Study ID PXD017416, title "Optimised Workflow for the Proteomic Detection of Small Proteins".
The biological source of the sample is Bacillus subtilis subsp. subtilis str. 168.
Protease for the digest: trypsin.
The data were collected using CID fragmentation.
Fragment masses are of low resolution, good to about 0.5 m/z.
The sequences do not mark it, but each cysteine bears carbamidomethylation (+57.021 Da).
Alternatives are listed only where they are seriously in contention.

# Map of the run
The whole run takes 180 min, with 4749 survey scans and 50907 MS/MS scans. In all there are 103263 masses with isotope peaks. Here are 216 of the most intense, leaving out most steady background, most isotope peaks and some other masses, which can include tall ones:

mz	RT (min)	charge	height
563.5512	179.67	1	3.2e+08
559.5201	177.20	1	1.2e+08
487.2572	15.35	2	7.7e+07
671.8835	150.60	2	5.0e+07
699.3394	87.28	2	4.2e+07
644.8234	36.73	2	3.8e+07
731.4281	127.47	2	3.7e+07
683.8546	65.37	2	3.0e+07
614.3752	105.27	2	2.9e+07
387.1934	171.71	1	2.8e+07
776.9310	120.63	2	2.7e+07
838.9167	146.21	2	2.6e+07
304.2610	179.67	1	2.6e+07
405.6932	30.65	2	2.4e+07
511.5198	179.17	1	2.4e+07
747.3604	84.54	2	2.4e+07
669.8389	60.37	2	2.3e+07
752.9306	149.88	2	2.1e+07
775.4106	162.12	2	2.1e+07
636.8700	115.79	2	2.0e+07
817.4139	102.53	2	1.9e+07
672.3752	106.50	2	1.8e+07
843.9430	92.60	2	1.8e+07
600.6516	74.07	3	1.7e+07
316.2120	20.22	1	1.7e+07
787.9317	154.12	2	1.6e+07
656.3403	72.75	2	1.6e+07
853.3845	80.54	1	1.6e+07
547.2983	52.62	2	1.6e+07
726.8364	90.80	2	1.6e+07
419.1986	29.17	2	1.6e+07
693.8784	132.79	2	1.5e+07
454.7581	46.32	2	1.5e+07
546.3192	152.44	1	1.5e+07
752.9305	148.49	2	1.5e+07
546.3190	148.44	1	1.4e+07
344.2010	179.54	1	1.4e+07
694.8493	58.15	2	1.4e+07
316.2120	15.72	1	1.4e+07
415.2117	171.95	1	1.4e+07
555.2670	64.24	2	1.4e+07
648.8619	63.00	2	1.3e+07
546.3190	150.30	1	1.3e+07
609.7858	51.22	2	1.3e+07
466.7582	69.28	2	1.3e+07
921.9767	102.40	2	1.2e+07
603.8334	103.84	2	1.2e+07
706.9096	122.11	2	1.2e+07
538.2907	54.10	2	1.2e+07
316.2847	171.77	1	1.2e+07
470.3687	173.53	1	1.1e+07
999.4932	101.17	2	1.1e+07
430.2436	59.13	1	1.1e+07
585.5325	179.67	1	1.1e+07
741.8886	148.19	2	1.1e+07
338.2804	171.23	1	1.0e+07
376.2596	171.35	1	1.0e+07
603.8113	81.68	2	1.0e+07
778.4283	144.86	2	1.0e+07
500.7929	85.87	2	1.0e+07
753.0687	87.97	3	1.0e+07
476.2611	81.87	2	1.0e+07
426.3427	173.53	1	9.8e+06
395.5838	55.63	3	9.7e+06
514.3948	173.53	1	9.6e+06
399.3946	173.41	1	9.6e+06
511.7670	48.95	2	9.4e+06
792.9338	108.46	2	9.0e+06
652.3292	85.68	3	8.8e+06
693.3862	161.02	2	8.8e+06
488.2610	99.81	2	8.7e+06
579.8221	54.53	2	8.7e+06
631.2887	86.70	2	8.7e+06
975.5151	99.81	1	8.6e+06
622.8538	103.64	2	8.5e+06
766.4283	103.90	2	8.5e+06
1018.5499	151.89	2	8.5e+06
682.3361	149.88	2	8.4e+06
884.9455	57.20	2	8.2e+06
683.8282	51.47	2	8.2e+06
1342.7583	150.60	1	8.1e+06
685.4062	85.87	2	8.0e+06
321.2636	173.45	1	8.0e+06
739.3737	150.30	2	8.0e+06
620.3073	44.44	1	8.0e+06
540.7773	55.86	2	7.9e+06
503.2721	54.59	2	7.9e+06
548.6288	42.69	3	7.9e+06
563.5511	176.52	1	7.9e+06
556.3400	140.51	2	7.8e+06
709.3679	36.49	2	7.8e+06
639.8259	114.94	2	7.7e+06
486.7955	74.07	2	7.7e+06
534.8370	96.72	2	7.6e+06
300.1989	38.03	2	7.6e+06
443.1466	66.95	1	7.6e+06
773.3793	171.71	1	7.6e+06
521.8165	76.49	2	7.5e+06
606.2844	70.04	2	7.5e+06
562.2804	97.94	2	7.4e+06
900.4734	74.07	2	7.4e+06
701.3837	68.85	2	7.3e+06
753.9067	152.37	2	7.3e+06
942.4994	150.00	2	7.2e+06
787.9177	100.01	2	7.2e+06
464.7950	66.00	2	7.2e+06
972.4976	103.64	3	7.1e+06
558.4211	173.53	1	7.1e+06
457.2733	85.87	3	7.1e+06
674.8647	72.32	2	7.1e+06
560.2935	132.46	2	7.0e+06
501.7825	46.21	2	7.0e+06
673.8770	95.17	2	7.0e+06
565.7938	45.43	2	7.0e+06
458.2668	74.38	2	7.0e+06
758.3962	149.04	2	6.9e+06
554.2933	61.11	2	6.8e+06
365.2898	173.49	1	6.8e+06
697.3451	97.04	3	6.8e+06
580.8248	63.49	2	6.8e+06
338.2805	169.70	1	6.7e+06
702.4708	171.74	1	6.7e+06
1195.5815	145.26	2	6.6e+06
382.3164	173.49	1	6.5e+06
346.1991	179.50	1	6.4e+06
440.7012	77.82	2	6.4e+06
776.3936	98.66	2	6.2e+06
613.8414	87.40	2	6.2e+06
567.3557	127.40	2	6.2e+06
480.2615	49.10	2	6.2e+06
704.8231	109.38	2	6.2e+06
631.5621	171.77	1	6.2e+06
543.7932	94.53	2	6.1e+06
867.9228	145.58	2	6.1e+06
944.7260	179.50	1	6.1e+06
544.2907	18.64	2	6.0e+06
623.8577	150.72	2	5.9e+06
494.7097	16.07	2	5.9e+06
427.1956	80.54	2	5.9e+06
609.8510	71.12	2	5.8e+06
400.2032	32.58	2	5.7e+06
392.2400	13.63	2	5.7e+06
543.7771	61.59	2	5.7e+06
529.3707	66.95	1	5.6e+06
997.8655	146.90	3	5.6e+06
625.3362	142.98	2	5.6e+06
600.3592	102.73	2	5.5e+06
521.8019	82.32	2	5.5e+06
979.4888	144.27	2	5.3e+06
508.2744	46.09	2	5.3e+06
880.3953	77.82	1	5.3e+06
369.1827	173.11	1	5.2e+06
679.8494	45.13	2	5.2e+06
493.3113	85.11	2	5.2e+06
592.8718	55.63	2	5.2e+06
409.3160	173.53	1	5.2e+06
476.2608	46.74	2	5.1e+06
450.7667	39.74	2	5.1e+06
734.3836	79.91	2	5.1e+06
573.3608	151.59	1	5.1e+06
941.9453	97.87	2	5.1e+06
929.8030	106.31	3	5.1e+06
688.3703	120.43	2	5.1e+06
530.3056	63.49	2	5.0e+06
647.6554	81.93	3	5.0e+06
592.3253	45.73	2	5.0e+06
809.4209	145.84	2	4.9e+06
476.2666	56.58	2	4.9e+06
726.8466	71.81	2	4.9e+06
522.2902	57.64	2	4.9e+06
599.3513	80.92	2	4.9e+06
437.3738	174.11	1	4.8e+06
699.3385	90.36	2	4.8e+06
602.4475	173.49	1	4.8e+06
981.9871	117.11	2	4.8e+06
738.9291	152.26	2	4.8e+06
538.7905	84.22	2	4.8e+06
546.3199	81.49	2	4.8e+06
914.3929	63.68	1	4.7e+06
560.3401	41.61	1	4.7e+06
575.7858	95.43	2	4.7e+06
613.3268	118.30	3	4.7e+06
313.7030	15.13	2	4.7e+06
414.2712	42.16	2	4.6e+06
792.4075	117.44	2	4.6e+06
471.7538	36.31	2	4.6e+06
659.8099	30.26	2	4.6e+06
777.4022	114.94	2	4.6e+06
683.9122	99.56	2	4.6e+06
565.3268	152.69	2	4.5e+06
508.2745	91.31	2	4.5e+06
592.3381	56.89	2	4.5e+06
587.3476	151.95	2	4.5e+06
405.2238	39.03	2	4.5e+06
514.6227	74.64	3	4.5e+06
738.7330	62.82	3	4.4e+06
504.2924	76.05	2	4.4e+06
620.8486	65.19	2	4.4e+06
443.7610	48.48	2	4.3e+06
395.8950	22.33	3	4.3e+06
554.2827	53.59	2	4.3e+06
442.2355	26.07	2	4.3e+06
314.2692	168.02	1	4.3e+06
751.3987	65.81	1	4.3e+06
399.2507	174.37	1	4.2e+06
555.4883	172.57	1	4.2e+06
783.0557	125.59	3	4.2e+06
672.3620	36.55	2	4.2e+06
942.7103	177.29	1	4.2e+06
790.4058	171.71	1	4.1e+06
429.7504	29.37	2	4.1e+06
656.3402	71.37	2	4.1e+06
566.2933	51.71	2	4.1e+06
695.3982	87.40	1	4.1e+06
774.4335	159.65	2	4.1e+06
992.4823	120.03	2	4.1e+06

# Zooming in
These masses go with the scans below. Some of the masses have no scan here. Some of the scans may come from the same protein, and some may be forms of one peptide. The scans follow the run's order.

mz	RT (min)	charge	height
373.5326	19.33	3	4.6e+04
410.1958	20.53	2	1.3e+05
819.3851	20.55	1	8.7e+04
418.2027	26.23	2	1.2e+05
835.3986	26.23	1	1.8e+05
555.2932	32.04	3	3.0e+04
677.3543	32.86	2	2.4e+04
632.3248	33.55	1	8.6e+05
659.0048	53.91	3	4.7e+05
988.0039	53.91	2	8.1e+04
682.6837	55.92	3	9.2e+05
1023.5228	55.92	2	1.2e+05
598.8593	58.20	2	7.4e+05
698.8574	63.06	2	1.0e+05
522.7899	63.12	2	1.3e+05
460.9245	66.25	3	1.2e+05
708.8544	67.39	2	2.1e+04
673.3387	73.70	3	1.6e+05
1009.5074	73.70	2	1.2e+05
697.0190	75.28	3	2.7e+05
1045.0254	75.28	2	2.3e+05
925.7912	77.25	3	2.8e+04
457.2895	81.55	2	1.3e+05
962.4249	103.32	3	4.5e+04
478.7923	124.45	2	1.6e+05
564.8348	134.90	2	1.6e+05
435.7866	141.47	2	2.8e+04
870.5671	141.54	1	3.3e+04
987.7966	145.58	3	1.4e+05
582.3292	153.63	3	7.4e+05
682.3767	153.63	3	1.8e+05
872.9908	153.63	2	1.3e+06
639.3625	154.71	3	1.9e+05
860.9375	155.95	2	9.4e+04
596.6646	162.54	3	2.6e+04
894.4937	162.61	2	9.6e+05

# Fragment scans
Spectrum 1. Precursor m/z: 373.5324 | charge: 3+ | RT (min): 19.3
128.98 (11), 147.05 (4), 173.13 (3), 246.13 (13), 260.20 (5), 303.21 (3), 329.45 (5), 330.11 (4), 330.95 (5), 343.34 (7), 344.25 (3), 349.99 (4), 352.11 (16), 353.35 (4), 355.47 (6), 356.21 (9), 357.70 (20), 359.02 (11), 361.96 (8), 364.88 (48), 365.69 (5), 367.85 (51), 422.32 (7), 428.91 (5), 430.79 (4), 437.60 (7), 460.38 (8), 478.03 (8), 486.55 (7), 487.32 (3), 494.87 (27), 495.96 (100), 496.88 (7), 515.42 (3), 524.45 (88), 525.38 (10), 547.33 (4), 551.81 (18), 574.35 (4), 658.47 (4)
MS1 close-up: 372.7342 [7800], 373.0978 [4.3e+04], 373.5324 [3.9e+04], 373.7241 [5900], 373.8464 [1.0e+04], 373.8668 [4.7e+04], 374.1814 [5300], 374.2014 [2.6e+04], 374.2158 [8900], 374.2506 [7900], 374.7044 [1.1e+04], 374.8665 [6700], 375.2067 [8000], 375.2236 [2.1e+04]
Suggested sequence: none found

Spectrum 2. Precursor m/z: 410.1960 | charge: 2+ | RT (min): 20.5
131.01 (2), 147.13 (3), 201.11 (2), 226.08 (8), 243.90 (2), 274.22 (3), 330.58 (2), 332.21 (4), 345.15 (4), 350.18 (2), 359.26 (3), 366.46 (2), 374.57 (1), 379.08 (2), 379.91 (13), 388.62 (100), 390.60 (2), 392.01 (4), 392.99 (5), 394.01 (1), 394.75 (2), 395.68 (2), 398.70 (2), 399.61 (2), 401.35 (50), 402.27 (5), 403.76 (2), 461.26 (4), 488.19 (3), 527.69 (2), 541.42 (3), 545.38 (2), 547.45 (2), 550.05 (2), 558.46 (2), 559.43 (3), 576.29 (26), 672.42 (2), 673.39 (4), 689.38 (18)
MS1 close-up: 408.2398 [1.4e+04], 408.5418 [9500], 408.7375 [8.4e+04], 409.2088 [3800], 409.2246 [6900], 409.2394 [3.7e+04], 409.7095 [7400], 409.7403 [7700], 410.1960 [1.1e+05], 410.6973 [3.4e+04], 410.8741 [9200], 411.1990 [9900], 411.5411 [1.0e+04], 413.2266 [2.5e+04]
Suggested sequence: (+43.01)-SLDEGQK
Confidence: 85%
Labelled peaks:
  131.01 b1
  147.13 y1
  226.08 b2-H2O
  332.21 y3
  345.15 y6++
  359.26 b3
  401.35 precursor-H2O++
  461.26 y4
  488.19 b4
  576.29 y5
  673.39 b6
  689.38 y6

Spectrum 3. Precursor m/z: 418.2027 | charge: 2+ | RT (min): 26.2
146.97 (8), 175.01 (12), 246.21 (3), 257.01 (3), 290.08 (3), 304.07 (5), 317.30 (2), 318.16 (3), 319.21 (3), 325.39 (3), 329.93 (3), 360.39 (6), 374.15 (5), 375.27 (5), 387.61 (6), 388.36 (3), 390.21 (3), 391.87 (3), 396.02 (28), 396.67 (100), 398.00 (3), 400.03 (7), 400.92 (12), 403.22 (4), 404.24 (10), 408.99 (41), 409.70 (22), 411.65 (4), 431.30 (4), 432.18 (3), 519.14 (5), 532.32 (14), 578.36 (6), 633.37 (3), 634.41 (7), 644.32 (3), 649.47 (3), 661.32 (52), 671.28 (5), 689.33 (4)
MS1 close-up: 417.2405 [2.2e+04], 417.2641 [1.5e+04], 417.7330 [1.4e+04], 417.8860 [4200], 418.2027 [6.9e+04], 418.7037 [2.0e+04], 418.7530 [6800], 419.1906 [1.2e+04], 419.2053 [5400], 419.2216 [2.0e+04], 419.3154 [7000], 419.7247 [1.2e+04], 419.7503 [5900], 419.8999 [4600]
Suggested sequence: (+43.01)-MEQGTVK
Confidence: 85%
Labelled peaks:
  146.97 a1 or y1
  175.01 b1
  246.21 y2
  304.07 b2
  404.24 y4
  408.99 precursor-H2O++
  432.18 b3
  532.32 y5
  644.32 y6-NH3
  661.32 y6
  671.28 b6-H2O
  689.33 b6

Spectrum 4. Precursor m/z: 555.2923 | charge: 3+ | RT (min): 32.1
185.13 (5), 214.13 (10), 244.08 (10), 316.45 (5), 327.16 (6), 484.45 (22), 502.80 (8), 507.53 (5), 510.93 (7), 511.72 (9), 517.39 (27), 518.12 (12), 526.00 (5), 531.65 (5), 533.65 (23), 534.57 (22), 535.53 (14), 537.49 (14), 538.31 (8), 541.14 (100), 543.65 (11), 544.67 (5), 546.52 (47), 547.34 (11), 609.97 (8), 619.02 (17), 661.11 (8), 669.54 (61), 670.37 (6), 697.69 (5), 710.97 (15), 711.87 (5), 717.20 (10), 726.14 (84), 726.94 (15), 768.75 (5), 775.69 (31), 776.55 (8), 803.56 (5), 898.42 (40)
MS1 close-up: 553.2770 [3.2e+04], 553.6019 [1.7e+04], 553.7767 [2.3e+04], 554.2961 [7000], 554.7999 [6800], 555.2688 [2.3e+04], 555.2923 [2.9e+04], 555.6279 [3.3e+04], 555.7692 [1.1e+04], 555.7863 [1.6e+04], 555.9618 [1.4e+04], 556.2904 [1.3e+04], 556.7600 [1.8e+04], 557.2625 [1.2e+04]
Suggested sequence: (+43.01)-AVLTHPAQGDLHHPK
Confidence: 80%
Labelled peaks:
  214.13 b2
  244.08 y2
  327.16 b3
  484.45 y13+++
  517.39 b10++ or y14+++
  518.12 y4
  609.97 y11-H2O++
  619.02 y11++
  669.54 y12++
  710.97 b13++
  726.14 y13++
  775.69 y14++
  803.56 y7

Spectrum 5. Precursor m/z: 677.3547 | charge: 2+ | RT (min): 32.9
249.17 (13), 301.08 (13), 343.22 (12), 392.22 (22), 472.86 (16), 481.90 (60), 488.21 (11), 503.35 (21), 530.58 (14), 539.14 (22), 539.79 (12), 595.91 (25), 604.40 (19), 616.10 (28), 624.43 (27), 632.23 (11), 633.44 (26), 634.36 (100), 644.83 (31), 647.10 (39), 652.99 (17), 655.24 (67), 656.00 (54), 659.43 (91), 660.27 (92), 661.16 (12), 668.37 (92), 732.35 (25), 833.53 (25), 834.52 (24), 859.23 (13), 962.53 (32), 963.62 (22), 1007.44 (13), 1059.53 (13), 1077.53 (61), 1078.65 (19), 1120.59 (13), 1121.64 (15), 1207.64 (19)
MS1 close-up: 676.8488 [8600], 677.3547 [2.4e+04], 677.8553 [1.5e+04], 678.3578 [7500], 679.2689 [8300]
Suggested sequence: YLDETQTRISK
Confidence: 99%
Labelled peaks:
  249.17 a2
  392.22 b3
  472.86 y8-H2O++
  481.90 y8++
  503.35 y4
  604.40 y5
  668.37 precursor-H2O++
  732.35 b6-H2O or y6
  833.53 y7
  962.53 y8
  963.62 y8 13C
  1007.44 b8
  1059.53 y9-H2O
  1077.53 y9
  1078.65 y9 13C
  1120.59 b9
  1207.64 b10

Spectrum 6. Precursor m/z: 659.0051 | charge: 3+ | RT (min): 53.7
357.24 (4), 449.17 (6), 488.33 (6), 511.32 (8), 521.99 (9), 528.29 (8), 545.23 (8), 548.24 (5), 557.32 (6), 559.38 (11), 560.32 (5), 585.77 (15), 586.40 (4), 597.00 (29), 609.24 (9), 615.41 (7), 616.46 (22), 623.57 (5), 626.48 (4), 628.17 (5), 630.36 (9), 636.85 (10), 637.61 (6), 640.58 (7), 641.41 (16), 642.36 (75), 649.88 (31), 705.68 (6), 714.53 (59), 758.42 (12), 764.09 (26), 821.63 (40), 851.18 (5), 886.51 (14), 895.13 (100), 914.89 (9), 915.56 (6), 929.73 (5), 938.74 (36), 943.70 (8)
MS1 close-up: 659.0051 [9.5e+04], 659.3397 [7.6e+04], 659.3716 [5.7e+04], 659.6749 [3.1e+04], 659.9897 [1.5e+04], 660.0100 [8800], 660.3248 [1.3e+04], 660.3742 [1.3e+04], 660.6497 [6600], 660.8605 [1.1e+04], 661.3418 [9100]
Suggested sequence: VSFDVEQGARGAQAANVQK
Confidence: 99%
Labelled peaks:
  357.24 y3-NH3
  449.17 b4
  488.33 y4
  521.99 y10++
  545.23 b10++
  557.32 y11++
  559.38 y5
  560.32 y5 13C
  585.77 y12++
  597.00 y17+++
  609.24 b12++
  630.36 y6
  649.88 y13++
  714.53 y14++
  758.42 y7
  764.09 y15++
  821.63 y16++
  851.18 b17++
  886.51 y9
  895.13 y17++
  914.89 b18++
  938.74 y18++

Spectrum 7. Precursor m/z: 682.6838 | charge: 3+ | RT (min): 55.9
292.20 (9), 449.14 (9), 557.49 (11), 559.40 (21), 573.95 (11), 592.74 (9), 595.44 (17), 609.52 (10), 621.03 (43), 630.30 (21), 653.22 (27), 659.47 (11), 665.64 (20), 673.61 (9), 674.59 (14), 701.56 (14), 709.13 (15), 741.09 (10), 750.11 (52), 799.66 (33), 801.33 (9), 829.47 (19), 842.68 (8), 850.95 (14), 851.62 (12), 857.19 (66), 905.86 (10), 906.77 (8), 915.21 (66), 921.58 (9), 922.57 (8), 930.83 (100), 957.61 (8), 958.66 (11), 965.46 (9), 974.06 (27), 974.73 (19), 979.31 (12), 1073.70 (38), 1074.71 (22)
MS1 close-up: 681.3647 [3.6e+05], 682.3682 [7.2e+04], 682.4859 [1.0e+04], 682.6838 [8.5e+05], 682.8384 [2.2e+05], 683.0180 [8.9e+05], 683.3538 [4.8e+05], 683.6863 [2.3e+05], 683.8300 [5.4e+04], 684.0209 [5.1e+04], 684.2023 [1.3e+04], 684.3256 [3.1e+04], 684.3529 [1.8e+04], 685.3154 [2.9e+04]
Relative to scan 6, the neutral mass is about 71.04 Da heavier. The peaks in common include that scan's b4, b12++, b17++ and b18++. Moved by the same mass: scan 6's y4 to 559.40 (y5 here), y5 to 630.30 (y6 here), y6 to 701.56 (y7 here), y7 to 829.47 (y8 here), y9 to 957.61 (y10 here).
Suggested sequence: VSFDVEQGARGAQAANVQKA
Confidence: 99%
Labelled peaks:
  449.14 b4
  557.49 y11++
  559.40 y5
  573.95 b11++
  592.74 y12++
  609.52 b12++
  621.03 y18+++ or y13++
  630.30 y6
  653.22 b19+++
  673.61 b13++
  701.56 y7
  709.13 b14++
  741.09 y15-H2O++
  750.11 y15++
  799.66 y16++
  801.33 b16++
  829.47 y8
  850.95 b17++
  857.19 y17++
  915.21 b18++
  930.83 y18++
  957.61 y10
  974.06 y19++
  979.31 b19++

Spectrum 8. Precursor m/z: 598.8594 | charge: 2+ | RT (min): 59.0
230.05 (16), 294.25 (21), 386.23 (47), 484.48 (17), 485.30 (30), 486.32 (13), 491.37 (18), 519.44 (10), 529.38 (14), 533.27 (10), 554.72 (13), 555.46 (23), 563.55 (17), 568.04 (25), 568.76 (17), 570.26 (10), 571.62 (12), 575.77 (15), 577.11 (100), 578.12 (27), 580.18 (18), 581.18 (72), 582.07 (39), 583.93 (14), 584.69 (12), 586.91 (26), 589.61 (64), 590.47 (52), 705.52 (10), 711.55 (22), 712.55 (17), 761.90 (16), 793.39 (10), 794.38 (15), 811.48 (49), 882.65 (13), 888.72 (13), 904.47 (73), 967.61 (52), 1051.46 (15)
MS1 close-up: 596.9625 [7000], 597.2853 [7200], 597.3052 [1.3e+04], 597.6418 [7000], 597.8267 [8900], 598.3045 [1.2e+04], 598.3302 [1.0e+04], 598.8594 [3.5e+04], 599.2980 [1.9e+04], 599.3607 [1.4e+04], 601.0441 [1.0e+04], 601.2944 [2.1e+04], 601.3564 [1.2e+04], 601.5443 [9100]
Suggested sequence: SQVK(+43.01)ILVRPN
Confidence: 85%
Not ruled out: (+43.01)-SQVKILVRPN - 5%
Labelled peaks (top candidate):
  230.05 y2
  386.23 y3
  484.48 b8++
  485.30 y4
  486.32 b4
  491.37 y8++
  555.46 y9++
  589.61 precursor-H2O++
  711.55 y6
  811.48 b7
  882.65 y7
  967.61 b8

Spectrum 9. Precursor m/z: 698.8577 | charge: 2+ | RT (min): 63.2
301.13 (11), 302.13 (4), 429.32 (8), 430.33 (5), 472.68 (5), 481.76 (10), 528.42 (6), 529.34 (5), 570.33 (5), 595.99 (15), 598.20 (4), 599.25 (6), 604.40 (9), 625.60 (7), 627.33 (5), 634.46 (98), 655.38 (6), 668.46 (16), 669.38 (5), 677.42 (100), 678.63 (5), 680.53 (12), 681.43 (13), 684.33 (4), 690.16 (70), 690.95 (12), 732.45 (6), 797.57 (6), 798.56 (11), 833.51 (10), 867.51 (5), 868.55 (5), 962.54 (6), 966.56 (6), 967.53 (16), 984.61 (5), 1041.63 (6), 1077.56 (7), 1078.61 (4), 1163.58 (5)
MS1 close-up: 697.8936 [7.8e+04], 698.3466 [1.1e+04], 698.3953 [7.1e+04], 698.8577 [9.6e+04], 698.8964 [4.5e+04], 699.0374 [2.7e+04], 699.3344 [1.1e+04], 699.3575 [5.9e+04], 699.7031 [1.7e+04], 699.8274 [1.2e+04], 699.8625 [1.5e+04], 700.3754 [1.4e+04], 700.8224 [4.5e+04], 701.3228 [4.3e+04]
Relative to scan 5, this peptide measures about 43.01 Da heavier. Shared peaks include scan 5's y5, y7, y8, y8++ and y9. Shifted by that mass: that scan's b9 to 1163.58.
Suggested sequence: (+43.01)-YLDETQTRISK
Confidence: 85%
Labelled peaks:
  481.76 y8++
  595.99 y10++
  604.40 y5
  690.16 precursor-H2O++
  732.45 y6
  833.51 y7
  962.54 y8
  1077.56 y9
  1078.61 y9 13C
  1163.58 b9

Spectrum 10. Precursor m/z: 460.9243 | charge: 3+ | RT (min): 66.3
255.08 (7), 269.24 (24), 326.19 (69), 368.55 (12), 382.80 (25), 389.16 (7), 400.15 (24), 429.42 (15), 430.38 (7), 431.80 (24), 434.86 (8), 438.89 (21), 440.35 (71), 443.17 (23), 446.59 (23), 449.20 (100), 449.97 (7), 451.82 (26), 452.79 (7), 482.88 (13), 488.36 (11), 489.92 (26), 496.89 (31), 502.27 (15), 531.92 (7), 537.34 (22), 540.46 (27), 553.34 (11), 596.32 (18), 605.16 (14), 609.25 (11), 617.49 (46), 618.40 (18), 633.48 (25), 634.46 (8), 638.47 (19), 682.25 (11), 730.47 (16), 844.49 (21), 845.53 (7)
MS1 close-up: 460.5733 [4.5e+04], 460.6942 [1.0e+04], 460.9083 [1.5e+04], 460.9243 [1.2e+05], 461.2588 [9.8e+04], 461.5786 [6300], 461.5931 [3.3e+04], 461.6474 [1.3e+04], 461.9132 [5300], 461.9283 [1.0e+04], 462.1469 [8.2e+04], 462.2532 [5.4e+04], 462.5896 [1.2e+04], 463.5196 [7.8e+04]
Suggested sequence: (+43.01)-RSLHNLDILEK
Confidence: 75%
Labelled peaks:
  269.24 b4++ or b2-H2O
  326.19 b5++
  382.80 b6++
  389.16 y3
  400.15 b3
  440.35 b7++
  496.89 b8++
  502.27 y4
  537.34 b4
  553.34 b9++
  617.49 y5
  618.40 y5 13C
  730.47 y6
  844.49 y7
  845.53 y7 13C

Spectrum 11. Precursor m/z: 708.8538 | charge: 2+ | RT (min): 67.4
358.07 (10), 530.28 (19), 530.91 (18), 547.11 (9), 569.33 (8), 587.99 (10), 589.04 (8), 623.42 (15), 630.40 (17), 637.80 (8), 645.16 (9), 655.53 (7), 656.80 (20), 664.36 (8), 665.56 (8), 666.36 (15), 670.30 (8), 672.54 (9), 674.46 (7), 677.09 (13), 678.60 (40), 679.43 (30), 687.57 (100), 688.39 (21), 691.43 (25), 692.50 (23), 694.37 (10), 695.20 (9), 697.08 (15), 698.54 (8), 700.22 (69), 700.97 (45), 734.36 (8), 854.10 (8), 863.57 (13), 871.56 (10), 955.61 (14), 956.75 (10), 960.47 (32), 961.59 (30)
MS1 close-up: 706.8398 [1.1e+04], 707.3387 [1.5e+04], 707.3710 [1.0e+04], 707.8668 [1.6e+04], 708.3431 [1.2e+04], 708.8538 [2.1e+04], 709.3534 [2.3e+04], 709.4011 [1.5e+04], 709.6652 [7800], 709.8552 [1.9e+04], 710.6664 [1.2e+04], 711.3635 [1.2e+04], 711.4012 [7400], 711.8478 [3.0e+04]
Suggested sequence: (+43.01)-QADVPFFHERK
Confidence: 85%
Labelled peaks:
  358.07 b3
  530.28 y8++
  569.33 y4
  587.99 y9++
  623.42 y10++
  700.22 precursor-H2O++
  863.57 y6
  960.47 y7

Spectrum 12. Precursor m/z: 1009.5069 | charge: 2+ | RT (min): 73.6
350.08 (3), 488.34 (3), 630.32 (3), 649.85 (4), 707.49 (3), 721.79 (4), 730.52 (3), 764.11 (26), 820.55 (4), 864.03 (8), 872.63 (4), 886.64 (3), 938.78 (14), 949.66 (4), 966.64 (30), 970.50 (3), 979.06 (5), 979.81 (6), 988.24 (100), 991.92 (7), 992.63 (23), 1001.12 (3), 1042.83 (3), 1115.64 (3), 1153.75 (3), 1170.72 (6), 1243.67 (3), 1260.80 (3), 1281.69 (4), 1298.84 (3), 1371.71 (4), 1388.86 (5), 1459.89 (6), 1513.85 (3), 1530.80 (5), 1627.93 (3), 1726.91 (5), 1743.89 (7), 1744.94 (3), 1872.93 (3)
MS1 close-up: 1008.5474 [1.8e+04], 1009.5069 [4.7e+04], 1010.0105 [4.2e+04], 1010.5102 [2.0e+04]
Compared with scan 6, the neutral mass is about 43.01 Da heavier. The peaks in common include that scan's y4, y6, y9, y13++, y15++ and y18++. Moved by the same mass, divided by the ion's charge: that scan's b17++ to 872.63.
Suggested sequence: (+43.01)-VSFDVEQGARGAQAANVQK
Confidence: 90%
Labelled peaks:
  488.34 y4
  630.32 y6
  649.85 y13++
  730.52 b14++
  764.11 y15++
  820.55 a7
  872.63 b17++
  886.64 y9
  938.78 y18++
  1042.83 y10
  1115.64 b10-NH3
  1153.75 y12-NH3
  1170.72 y12
  1243.67 b12-NH3
  1260.80 b12
  1281.69 y13-NH3
  1298.84 y13
  1371.71 b13-NH3
  1388.86 b13
  1459.89 b14
  1513.85 b15-NH3
  1530.80 b15
  1627.93 b16-NH3
  1726.91 b17-NH3
  1743.89 b17
  1744.94 b17 13C

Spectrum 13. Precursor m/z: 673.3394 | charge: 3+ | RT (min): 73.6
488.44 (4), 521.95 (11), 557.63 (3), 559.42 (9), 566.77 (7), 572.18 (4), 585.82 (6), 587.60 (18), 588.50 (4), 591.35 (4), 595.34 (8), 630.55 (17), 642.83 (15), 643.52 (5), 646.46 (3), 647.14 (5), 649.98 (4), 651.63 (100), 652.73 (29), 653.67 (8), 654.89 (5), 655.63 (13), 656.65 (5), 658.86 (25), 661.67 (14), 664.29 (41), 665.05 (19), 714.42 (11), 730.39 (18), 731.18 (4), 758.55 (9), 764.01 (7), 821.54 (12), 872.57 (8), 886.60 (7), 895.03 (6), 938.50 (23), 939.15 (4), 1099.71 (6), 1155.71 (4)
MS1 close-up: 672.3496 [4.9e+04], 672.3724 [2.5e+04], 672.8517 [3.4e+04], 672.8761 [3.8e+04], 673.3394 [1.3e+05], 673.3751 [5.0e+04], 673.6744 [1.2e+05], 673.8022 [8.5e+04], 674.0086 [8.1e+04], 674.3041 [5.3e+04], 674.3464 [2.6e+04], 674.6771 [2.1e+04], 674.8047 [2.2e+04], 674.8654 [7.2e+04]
The same neutral mass as scan 12, in a different charge state and at about the same time. Shared peaks include that scan's b14++, b17++, y4, y6, y9, y13++, y15++ and y18++.
Suggested sequence: (+43.01)-VSFDVEQGARGAQAANVQK
Confidence: 85%
Labelled peaks:
  488.44 y4
  521.95 y10++
  557.63 y11++
  559.42 y5
  591.35 b5
  595.34 b11++
  630.55 y6
  649.98 y13++
  714.42 y14++
  730.39 b14++
  758.55 y7
  764.01 y15++
  821.54 y16++
  872.57 b17++
  886.60 y9
  895.03 y17++
  938.50 y18++

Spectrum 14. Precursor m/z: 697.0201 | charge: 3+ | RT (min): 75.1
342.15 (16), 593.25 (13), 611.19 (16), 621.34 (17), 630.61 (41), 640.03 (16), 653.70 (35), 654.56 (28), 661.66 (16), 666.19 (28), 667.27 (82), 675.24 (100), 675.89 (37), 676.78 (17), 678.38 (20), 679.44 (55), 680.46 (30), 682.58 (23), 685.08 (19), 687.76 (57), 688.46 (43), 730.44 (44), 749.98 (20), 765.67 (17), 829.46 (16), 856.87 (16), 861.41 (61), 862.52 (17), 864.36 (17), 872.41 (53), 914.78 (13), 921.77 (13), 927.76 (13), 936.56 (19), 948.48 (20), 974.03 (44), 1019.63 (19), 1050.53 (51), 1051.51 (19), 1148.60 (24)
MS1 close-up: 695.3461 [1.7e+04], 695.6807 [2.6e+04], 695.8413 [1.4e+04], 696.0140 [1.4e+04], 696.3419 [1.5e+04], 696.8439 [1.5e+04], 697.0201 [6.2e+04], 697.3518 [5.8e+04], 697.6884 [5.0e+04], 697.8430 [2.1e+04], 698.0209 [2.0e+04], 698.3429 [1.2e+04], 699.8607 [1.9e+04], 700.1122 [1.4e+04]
Relative to scan 7, the neutral mass is about 43.01 Da heavier. Shared peaks include scan 7's y8, y15++, y17++ and y19++. Shifted by that mass, divided by the ion's charge: that scan's b14++ to 730.44, b17++ to 872.41, b18++ to 936.56.
Suggested sequence: (+43.01)-VSFDVEQGARGAQAANVQKA
Confidence: 85%
Labelled peaks:
  593.25 y12++
  621.34 y13++
  630.61 y6 or b12++
  730.44 b14++
  749.98 y15++
  829.46 y8
  856.87 y17++
  872.41 b17++
  936.56 b18++
  948.48 a9
  974.03 y19++

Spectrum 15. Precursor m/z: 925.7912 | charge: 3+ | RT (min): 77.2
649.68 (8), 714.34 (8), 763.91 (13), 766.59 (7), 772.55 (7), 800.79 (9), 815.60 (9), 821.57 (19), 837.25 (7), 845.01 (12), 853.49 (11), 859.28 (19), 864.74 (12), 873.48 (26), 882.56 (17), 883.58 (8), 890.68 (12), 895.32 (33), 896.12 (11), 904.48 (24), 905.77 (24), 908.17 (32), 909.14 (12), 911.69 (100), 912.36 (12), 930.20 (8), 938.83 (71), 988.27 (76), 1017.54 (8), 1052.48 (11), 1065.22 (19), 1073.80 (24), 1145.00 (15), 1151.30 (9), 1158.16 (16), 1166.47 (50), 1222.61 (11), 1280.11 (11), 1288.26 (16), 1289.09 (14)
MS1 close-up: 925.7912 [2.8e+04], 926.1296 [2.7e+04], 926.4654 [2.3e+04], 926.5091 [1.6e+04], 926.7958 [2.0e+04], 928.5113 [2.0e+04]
Suggested sequence: SLDEGQK(+43.01)VSFDVEQGARGAQAANVQK
Confidence: 30%
Not ruled out: (+43.01)-SLDEGQKVSFDVEQGARGAQAANVQK - 5%
Labelled peaks (top candidate):
  714.34 y14++
  763.91 y15++
  821.57 y16++
  895.32 y17++
  938.83 y18++
  988.27 y19++
  1073.80 y20++ or b20++
  1145.00 b22++
  1166.47 y22++
  1288.26 y24++

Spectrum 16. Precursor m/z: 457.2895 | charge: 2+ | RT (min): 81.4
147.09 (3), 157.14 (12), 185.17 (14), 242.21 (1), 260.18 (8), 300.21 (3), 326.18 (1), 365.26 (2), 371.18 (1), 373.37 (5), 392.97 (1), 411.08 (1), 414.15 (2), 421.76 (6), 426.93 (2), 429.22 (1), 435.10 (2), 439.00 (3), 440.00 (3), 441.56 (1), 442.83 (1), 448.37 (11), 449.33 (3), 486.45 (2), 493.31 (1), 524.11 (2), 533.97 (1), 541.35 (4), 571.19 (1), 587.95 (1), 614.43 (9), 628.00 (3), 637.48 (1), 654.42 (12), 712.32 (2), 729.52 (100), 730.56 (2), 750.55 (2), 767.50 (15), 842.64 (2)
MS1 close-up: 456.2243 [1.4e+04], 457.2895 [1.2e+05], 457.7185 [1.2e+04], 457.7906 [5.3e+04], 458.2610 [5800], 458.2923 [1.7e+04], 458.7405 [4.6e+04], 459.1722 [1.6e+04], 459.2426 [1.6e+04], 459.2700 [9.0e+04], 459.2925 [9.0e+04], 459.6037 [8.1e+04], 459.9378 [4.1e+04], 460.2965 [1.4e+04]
Suggested sequence: ALDQLILK
Confidence: 99%
Labelled peaks:
  147.09 y1
  157.14 a2
  185.17 b2
  260.18 y2
  300.21 b3
  373.37 y3
  421.76 y7++
  448.37 precursor-H2O++
  486.45 y4
  541.35 b5
  614.43 y5
  654.42 b6
  729.52 y6
  730.56 y6 13C
  750.55 b7-NH3
  767.50 b7

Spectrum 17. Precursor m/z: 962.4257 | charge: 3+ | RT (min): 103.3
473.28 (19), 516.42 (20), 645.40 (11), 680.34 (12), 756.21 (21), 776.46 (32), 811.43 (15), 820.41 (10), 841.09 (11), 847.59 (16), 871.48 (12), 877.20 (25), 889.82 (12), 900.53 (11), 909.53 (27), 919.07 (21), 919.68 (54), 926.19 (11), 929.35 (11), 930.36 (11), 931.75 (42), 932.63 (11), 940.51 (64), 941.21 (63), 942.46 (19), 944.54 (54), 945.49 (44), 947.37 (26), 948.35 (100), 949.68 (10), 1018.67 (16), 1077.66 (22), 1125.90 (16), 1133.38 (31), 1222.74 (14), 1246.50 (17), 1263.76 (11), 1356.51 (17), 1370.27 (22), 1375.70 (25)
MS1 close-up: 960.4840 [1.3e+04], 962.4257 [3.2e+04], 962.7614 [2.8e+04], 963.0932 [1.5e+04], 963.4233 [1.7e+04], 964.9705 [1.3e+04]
Suggested sequence: (+43.01)-GQSVCRSEADLESCWETAMEGGRVK
Confidence: 75%
Labelled peaks:
  516.42 y5
  645.40 y6
  756.21 y13++
  776.46 y7
  820.41 y14++
  847.59 y8
  877.20 y15++
  929.35 y24+++ or b8-H2O
  930.36 b8-NH3 or y9-H2O
  947.37 b8
  948.35 y9
  1018.67 b9
  1077.66 y10
  1133.38 b10
  1246.50 b11
  1263.76 y11
  1370.27 b24++
  1375.70 b12

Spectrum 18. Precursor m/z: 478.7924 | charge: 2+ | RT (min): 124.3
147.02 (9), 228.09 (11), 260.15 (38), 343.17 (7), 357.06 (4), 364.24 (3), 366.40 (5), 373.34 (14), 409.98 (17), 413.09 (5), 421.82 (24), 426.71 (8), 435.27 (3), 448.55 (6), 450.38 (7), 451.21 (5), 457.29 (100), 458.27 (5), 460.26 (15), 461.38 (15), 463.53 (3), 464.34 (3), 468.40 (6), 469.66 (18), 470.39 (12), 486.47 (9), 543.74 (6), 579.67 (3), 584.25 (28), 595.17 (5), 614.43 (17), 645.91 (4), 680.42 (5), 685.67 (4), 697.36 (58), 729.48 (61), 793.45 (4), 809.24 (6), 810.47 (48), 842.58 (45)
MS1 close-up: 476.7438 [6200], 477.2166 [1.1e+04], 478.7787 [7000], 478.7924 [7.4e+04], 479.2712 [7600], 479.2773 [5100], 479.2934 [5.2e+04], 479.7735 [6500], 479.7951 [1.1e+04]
Relative to scan 16, this peptide measures about 43.01 Da heavier. The peaks in common include that scan's y1, y2, y3, y4, y5, y6 and y7++. Moved by the same mass: scan 16's b2 to 228.09, b3 to 343.17, b5 to 584.25, b6 to 697.36, b7 to 810.47.
Suggested sequence: (+43.01)-ALDQLILK
Confidence: 90%
Labelled peaks:
  147.02 y1
  228.09 b2
  260.15 y2
  343.17 b3
  373.34 y3
  421.82 y7++
  468.40 y4-H2O
  469.66 precursor-H2O++
  486.47 y4
  584.25 b5
  614.43 y5
  680.42 b6-NH3
  697.36 b6
  729.48 y6
  793.45 b7-NH3
  810.47 b7
  842.58 y7

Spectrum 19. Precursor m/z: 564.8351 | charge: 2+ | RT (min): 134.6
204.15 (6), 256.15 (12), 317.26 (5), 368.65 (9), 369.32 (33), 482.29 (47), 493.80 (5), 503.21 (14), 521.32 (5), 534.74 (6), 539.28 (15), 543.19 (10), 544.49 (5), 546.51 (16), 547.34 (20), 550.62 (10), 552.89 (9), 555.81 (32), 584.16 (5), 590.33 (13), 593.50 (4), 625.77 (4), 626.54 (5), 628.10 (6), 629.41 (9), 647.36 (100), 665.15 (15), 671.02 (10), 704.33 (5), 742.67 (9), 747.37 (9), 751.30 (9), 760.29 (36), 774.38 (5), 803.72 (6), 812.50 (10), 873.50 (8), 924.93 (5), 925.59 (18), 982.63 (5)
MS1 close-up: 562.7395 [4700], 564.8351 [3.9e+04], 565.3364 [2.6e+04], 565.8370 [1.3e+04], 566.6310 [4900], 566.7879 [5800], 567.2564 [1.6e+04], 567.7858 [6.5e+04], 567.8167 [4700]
Suggested sequence: (+43.01)-VLLLGSGELGK
Confidence: 90%
Labelled peaks:
  204.15 y2
  256.15 b2
  317.26 y3
  369.32 b3
  482.29 b4
  493.80 y10++
  503.21 y5
  521.32 b5-H2O
  539.28 b5
  555.81 precursor-H2O++
  590.33 y6
  626.54 b6
  629.41 y7-H2O
  647.36 y7
  760.29 y8
  812.50 b8
  873.50 y9
  925.59 b9
  982.63 b10

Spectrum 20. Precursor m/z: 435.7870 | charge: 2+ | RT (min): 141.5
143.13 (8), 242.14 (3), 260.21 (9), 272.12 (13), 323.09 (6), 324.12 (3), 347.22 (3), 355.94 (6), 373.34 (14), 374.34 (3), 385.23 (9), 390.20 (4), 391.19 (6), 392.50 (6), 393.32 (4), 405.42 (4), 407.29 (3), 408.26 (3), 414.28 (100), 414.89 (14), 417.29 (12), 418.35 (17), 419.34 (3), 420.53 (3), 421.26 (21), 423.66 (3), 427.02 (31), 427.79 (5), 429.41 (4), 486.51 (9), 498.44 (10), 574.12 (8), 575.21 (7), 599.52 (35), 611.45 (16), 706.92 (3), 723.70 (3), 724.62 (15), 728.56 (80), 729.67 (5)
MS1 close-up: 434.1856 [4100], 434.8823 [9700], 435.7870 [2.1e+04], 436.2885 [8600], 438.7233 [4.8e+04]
Suggested sequence: IEIAALLK
Confidence: 90%
Not ruled out: EALLALLK - 5%
Labelled peaks (top candidate):
  242.14 y2-H2O
  260.21 y2
  373.34 y3
  374.34 y3 13C
  427.02 precursor-H2O++
  498.44 b5
  611.45 b6
  724.62 b7

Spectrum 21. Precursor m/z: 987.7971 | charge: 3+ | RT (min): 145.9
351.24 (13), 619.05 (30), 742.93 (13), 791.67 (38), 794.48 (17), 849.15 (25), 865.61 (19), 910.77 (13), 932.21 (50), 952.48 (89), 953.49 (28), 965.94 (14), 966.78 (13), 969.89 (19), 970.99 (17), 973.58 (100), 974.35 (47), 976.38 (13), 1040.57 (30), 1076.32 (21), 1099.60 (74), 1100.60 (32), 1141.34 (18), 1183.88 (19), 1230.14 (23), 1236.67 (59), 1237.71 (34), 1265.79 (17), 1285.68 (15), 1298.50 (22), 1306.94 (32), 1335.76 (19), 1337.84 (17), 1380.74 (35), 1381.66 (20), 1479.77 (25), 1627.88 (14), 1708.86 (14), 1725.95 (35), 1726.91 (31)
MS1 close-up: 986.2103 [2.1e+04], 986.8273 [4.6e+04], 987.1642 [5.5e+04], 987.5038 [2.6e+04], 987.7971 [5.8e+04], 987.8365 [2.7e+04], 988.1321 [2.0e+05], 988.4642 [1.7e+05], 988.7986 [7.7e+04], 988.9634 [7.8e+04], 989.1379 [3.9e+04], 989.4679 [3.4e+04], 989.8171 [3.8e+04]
Suggested sequence: not identified

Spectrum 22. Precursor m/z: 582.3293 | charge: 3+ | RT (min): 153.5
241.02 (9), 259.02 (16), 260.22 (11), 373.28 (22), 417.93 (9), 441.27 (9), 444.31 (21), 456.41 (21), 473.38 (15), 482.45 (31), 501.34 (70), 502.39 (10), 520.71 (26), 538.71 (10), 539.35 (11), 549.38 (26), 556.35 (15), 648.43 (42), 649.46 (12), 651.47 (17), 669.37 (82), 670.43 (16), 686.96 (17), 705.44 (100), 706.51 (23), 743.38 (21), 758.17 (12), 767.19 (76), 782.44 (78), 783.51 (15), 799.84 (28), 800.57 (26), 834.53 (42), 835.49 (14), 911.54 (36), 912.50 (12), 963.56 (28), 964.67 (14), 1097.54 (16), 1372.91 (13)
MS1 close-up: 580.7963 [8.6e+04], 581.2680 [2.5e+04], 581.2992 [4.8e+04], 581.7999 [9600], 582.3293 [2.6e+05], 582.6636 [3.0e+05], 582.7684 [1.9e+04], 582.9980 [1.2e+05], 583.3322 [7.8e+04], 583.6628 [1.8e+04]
Suggested sequence: IVLDDLIEEGFGALIK
Confidence: 99%
Labelled peaks:
  260.22 y2
  373.28 y3
  417.93 y8++
  441.27 b4
  444.31 y4
  456.41 b8++
  473.38 y9-H2O++
  482.45 y9++
  501.34 y5
  502.39 y5 13C
  520.71 b9++
  538.71 y10++
  549.38 b10++
  556.35 b5
  648.43 y6
  649.46 y6 13C
  651.47 b12++ or b6-H2O
  669.37 b6
  670.43 b6 13C
  686.96 b13++
  705.44 y7
  706.51 y7 13C
  743.38 b14++
  767.19 y14++
  782.44 b7
  783.51 b7 13C
  799.84 b15++
  834.53 y8
  835.49 y8 13C
  911.54 b8
  912.50 b8 13C
  963.56 y9
  964.67 y9 13C
  1097.54 b10

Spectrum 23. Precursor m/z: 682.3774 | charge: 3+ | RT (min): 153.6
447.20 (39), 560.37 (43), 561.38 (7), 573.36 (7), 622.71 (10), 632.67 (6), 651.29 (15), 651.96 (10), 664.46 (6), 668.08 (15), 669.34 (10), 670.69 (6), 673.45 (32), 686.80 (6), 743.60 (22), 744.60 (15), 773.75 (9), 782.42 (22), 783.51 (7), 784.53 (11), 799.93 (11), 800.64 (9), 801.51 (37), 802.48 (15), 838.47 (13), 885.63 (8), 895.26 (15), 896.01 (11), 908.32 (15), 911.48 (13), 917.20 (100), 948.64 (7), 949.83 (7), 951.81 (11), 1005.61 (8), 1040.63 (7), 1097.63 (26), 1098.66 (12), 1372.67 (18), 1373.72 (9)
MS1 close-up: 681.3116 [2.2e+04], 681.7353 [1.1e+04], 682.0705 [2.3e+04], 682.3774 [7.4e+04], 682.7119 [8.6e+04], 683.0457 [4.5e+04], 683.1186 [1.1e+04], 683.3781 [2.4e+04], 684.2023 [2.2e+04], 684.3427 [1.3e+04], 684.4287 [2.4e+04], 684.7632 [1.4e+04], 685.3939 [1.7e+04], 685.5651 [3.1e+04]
Relative to scan 22, this peptide measures about 300.14 Da heavier. The peaks in common include scan 22's b6, b7, b8, b10, b13++, b14++ and b15++. Shifted by that mass: scan 22's y2 to 560.37 (y4 here), y3 to 673.45 (y5 here), y5 to 801.51 (y7 here), y6 to 948.64 (y8 here), y7 to 1005.61 (y9 here).
Suggested sequence: IVLDDLIEEGFGALIK(+43.01)EK
Confidence: 90%
Labelled peaks:
  447.20 y3
  560.37 y4
  561.38 y4 13C
  622.71 b11++
  632.67 y11++
  651.29 b12++ or b6-H2O
  669.34 b6
  673.45 y5
  686.80 b13++
  743.60 b14++
  782.42 b7
  784.53 y7-NH3
  799.93 b15++
  801.51 y7
  802.48 y7 13C
  885.63 b16++
  911.48 b8
  917.20 y16++
  948.64 y8
  949.83 b17++
  1005.61 y9
  1040.63 b9
  1097.63 b10
  1098.66 b10 13C
  1372.67 b13
  1373.72 b13 13C

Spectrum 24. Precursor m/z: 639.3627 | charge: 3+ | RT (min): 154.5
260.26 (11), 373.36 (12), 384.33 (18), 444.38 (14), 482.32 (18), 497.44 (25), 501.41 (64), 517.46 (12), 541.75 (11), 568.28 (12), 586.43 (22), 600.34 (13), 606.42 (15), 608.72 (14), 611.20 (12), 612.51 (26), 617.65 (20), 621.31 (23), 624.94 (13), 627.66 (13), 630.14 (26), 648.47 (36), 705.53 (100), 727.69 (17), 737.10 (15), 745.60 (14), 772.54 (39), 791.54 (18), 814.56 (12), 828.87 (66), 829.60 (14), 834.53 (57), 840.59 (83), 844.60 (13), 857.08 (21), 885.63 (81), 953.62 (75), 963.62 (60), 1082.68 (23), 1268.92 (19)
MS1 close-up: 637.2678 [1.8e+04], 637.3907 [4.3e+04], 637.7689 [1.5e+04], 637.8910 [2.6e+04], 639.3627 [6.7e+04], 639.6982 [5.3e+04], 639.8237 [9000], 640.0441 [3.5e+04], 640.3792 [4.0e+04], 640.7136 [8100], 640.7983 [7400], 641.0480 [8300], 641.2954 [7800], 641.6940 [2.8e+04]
Compared with scan 22, the neutral mass is about 171.10 Da heavier. The peaks in common include scan 22's y3, y4, y5, y6, y7, y8, y9 and y9++. Moved by the same mass, divided by the ion's charge: that scan's b4 to 612.51 (b5 here), b6 to 840.59 (b7 here), b7 to 953.62 (b8 here), b8 to 1082.68 (b9 here), b8++ to 541.75 (b9++ here).
Suggested sequence: (+43.01)-KIVLDDLIEEGFGALIK
Confidence: 75%
Not ruled out: K(+43.01)IVLDDLIEEGFGALIK - 5%
Labelled peaks (top candidate):
  260.26 y2
  373.36 y3
  384.33 b3
  444.38 y4
  482.32 y9++
  497.44 b4
  501.41 y5
  541.75 b9++
  586.43 y11-H2O++
  606.42 b10++
  612.51 b5
  648.47 y6
  705.53 y7
  737.10 b13++
  772.54 b14++
  828.87 b15++
  834.53 y8
  840.59 b7
  885.63 b16++
  953.62 b8
  963.62 y9
  1082.68 b9

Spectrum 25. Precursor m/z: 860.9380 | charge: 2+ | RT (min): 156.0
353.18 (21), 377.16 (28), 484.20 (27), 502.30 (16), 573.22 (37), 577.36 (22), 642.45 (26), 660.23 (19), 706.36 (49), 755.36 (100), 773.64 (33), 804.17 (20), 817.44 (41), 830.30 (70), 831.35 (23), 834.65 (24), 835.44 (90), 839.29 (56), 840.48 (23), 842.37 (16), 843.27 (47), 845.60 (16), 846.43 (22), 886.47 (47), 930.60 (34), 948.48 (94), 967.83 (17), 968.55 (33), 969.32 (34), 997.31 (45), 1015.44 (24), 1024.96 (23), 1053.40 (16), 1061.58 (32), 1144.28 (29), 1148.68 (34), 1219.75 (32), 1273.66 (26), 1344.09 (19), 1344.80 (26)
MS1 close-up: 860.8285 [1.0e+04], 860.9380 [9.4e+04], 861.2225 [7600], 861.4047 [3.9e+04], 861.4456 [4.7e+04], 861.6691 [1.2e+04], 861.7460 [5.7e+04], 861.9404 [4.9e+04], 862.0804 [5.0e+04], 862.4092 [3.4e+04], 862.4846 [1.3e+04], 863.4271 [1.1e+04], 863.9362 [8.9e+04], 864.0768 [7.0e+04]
Suggested sequence: (+43.01)-LLTMASLIEEEATEK
Confidence: 90%
Labelled peaks:
  353.18 b3-H2O
  377.16 y3
  484.20 b4-H2O
  502.30 b4
  573.22 b5
  577.36 y5
  642.45 b6-H2O
  660.23 b6
  706.36 y6
  755.36 b7-H2O
  773.64 b7
  835.44 y7
  886.47 b8
  948.48 y8
  1015.44 b9
  1061.58 y9
  1148.68 y10
  1219.75 y11
  1273.66 b11
  1344.80 b12

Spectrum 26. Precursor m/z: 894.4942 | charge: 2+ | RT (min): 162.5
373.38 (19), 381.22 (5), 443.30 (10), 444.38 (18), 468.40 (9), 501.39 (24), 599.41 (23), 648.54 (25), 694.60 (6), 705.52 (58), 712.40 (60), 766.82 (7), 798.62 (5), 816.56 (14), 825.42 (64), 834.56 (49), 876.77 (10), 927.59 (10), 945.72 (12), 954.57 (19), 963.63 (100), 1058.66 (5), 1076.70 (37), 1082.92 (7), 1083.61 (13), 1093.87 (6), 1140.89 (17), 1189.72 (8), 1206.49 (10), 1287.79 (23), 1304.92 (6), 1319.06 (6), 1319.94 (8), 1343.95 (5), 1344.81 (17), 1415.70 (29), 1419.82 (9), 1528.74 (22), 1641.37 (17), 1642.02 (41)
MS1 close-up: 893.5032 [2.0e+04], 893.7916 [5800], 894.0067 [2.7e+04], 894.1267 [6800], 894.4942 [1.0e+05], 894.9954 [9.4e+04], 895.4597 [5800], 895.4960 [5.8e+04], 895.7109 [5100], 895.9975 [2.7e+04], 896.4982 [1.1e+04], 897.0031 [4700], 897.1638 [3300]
Compared with scan 22, the neutral mass is about 43.01 Da heavier. Recurring here: that scan's y3, y4, y5, y6, y7, y8, y9 and y14++. Shifted by that mass: scan 22's b5 to 599.41, b6 to 712.40, b7 to 825.42, b8 to 954.57.
Suggested sequence: (+43.01)-IVLDDLIEEGFGALIK
Confidence: 90%
Labelled peaks:
  373.38 y3
  444.38 y4
  501.39 y5
  599.41 b5
  648.54 y6
  694.60 b6-H2O
  705.52 y7
  712.40 b6
  766.82 y14++
  816.56 y8-H2O or y15++
  825.42 b7
  834.56 y8
  954.57 b8
  963.63 y9
  1058.66 y10-H2O
  1076.70 y10
  1083.61 b9
  1189.72 y11
  1287.79 b11 or y12-NH3
  1304.92 y12
  1344.81 b12
  1415.70 b13
  1419.82 y13
  1528.74 b14
  1642.02 b15

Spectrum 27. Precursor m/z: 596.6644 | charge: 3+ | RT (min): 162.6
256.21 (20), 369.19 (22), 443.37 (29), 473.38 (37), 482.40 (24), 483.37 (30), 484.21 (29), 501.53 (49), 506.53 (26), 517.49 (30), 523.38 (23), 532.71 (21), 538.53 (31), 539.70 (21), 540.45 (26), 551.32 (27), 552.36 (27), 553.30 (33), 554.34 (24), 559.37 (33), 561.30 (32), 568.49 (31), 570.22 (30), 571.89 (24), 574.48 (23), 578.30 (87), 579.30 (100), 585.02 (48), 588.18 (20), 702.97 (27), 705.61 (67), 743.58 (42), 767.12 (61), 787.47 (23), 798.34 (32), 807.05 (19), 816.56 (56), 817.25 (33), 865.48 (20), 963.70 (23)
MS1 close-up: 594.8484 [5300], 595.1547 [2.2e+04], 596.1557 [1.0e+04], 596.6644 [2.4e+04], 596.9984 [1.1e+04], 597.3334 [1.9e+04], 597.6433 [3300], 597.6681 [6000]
The same neutral mass as scan 26, in a different charge state and at about the same time. Shared peaks include scan 26's y5, y7, y9 and y14++.
Suggested sequence: (+43.01)-IVLDDLIEEGFGALIK
Confidence: 80%
Labelled peaks:
  256.21 b2
  482.40 y9++
  501.53 y5
  705.61 y7
  767.12 y14++
  816.56 y15++
  963.70 y9

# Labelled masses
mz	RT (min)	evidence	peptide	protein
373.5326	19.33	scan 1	no label	-
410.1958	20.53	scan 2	(+43.01)-SLDEGQK	cspC
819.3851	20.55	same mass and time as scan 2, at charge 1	(+43.01)-SLDEGQK	cspC
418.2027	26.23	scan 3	(+43.01)-MEQGTVK	cspC
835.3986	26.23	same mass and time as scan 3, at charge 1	(+43.01)-MEQGTVK	cspC
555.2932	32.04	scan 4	(+43.01)-AVLTHPAQGDLHHPK (uncertain)	kapB, if the peptide is right
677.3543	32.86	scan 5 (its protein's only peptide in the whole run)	YLDETQTRISK	yncF (rests on one peptide)
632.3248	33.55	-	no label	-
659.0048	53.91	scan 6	VSFDVEQGARGAQAANVQK	cspC
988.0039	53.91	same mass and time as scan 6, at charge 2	VSFDVEQGARGAQAANVQK	cspC
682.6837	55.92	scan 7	VSFDVEQGARGAQAANVQKA	cspC
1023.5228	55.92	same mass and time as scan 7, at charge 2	VSFDVEQGARGAQAANVQKA	cspC
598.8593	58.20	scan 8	SQVK(+43.01)ILVRPN (site uncertain)	bdhA
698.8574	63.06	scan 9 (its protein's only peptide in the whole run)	(+43.01)-YLDETQTRISK	yncF (rests on one peptide)
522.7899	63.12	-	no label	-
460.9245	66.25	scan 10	(+43.01)-RSLHNLDILEK (uncertain)	kapB, if the peptide is right
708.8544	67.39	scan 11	(+43.01)-QADVPFFHERK	kapB
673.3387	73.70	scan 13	(+43.01)-VSFDVEQGARGAQAANVQK	cspC
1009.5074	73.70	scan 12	(+43.01)-VSFDVEQGARGAQAANVQK	cspC
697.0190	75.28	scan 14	(+43.01)-VSFDVEQGARGAQAANVQKA	cspC
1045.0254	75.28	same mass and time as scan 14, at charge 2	(+43.01)-VSFDVEQGARGAQAANVQKA	cspC
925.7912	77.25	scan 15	SLDEGQK(+43.01)VSFDVEQGARGAQAANVQK (only a guess)	cspC, if the peptide is right
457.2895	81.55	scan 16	ALDQLILK	purT
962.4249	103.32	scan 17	(+43.01)-GQSVCRSEADLESCWETAMEGGRVK (uncertain)	purT, if the peptide is right
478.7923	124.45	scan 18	(+43.01)-ALDQLILK	purT
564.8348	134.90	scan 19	(+43.01)-VLLLGSGELGK	purT
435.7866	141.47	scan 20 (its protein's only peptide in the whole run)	IEIAALLK	yopN (rests on one peptide)
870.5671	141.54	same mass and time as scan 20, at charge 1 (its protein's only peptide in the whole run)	IEIAALLK	yopN (rests on one peptide)
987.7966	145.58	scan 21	no label	-
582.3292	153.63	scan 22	IVLDDLIEEGFGALIK	bdhA
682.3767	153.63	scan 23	IVLDDLIEEGFGALIK(+43.01)EK	bdhA
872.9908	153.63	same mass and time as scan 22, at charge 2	IVLDDLIEEGFGALIK	bdhA
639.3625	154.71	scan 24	(+43.01)-KIVLDDLIEEGFGALIK (uncertain)	bdhA, if the peptide is right
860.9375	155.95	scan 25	(+43.01)-LLTMASLIEEEATEK	mltG
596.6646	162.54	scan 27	(+43.01)-IVLDDLIEEGFGALIK (uncertain)	bdhA, if the peptide is right
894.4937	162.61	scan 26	(+43.01)-IVLDDLIEEGFGALIK	bdhA

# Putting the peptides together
- Scans 2, 3, 6, 7, 12, 13 and 14: 4 peptides of Cold shock protein CspC (cspC, P39158). These scans cover residues 1-7 and 40-66 of its 66 residues. Scan 15 may belong here too.
- Scans 8, 22, 23 and 26: 3 peptides of (R,R)-butanediol dehydrogenase (bdhA, O34788). These scans cover residues 319-346 of its 346 residues. Scans 24 and 27 may belong here too.
- Scans 16, 18 and 19: 2 peptides of Formate-dependent phosphoribosylglycinamide formyltransferase (purT, P39771). These scans cover residues 7-17 and 377-384 of its 384 residues. Scan 17 may belong here too.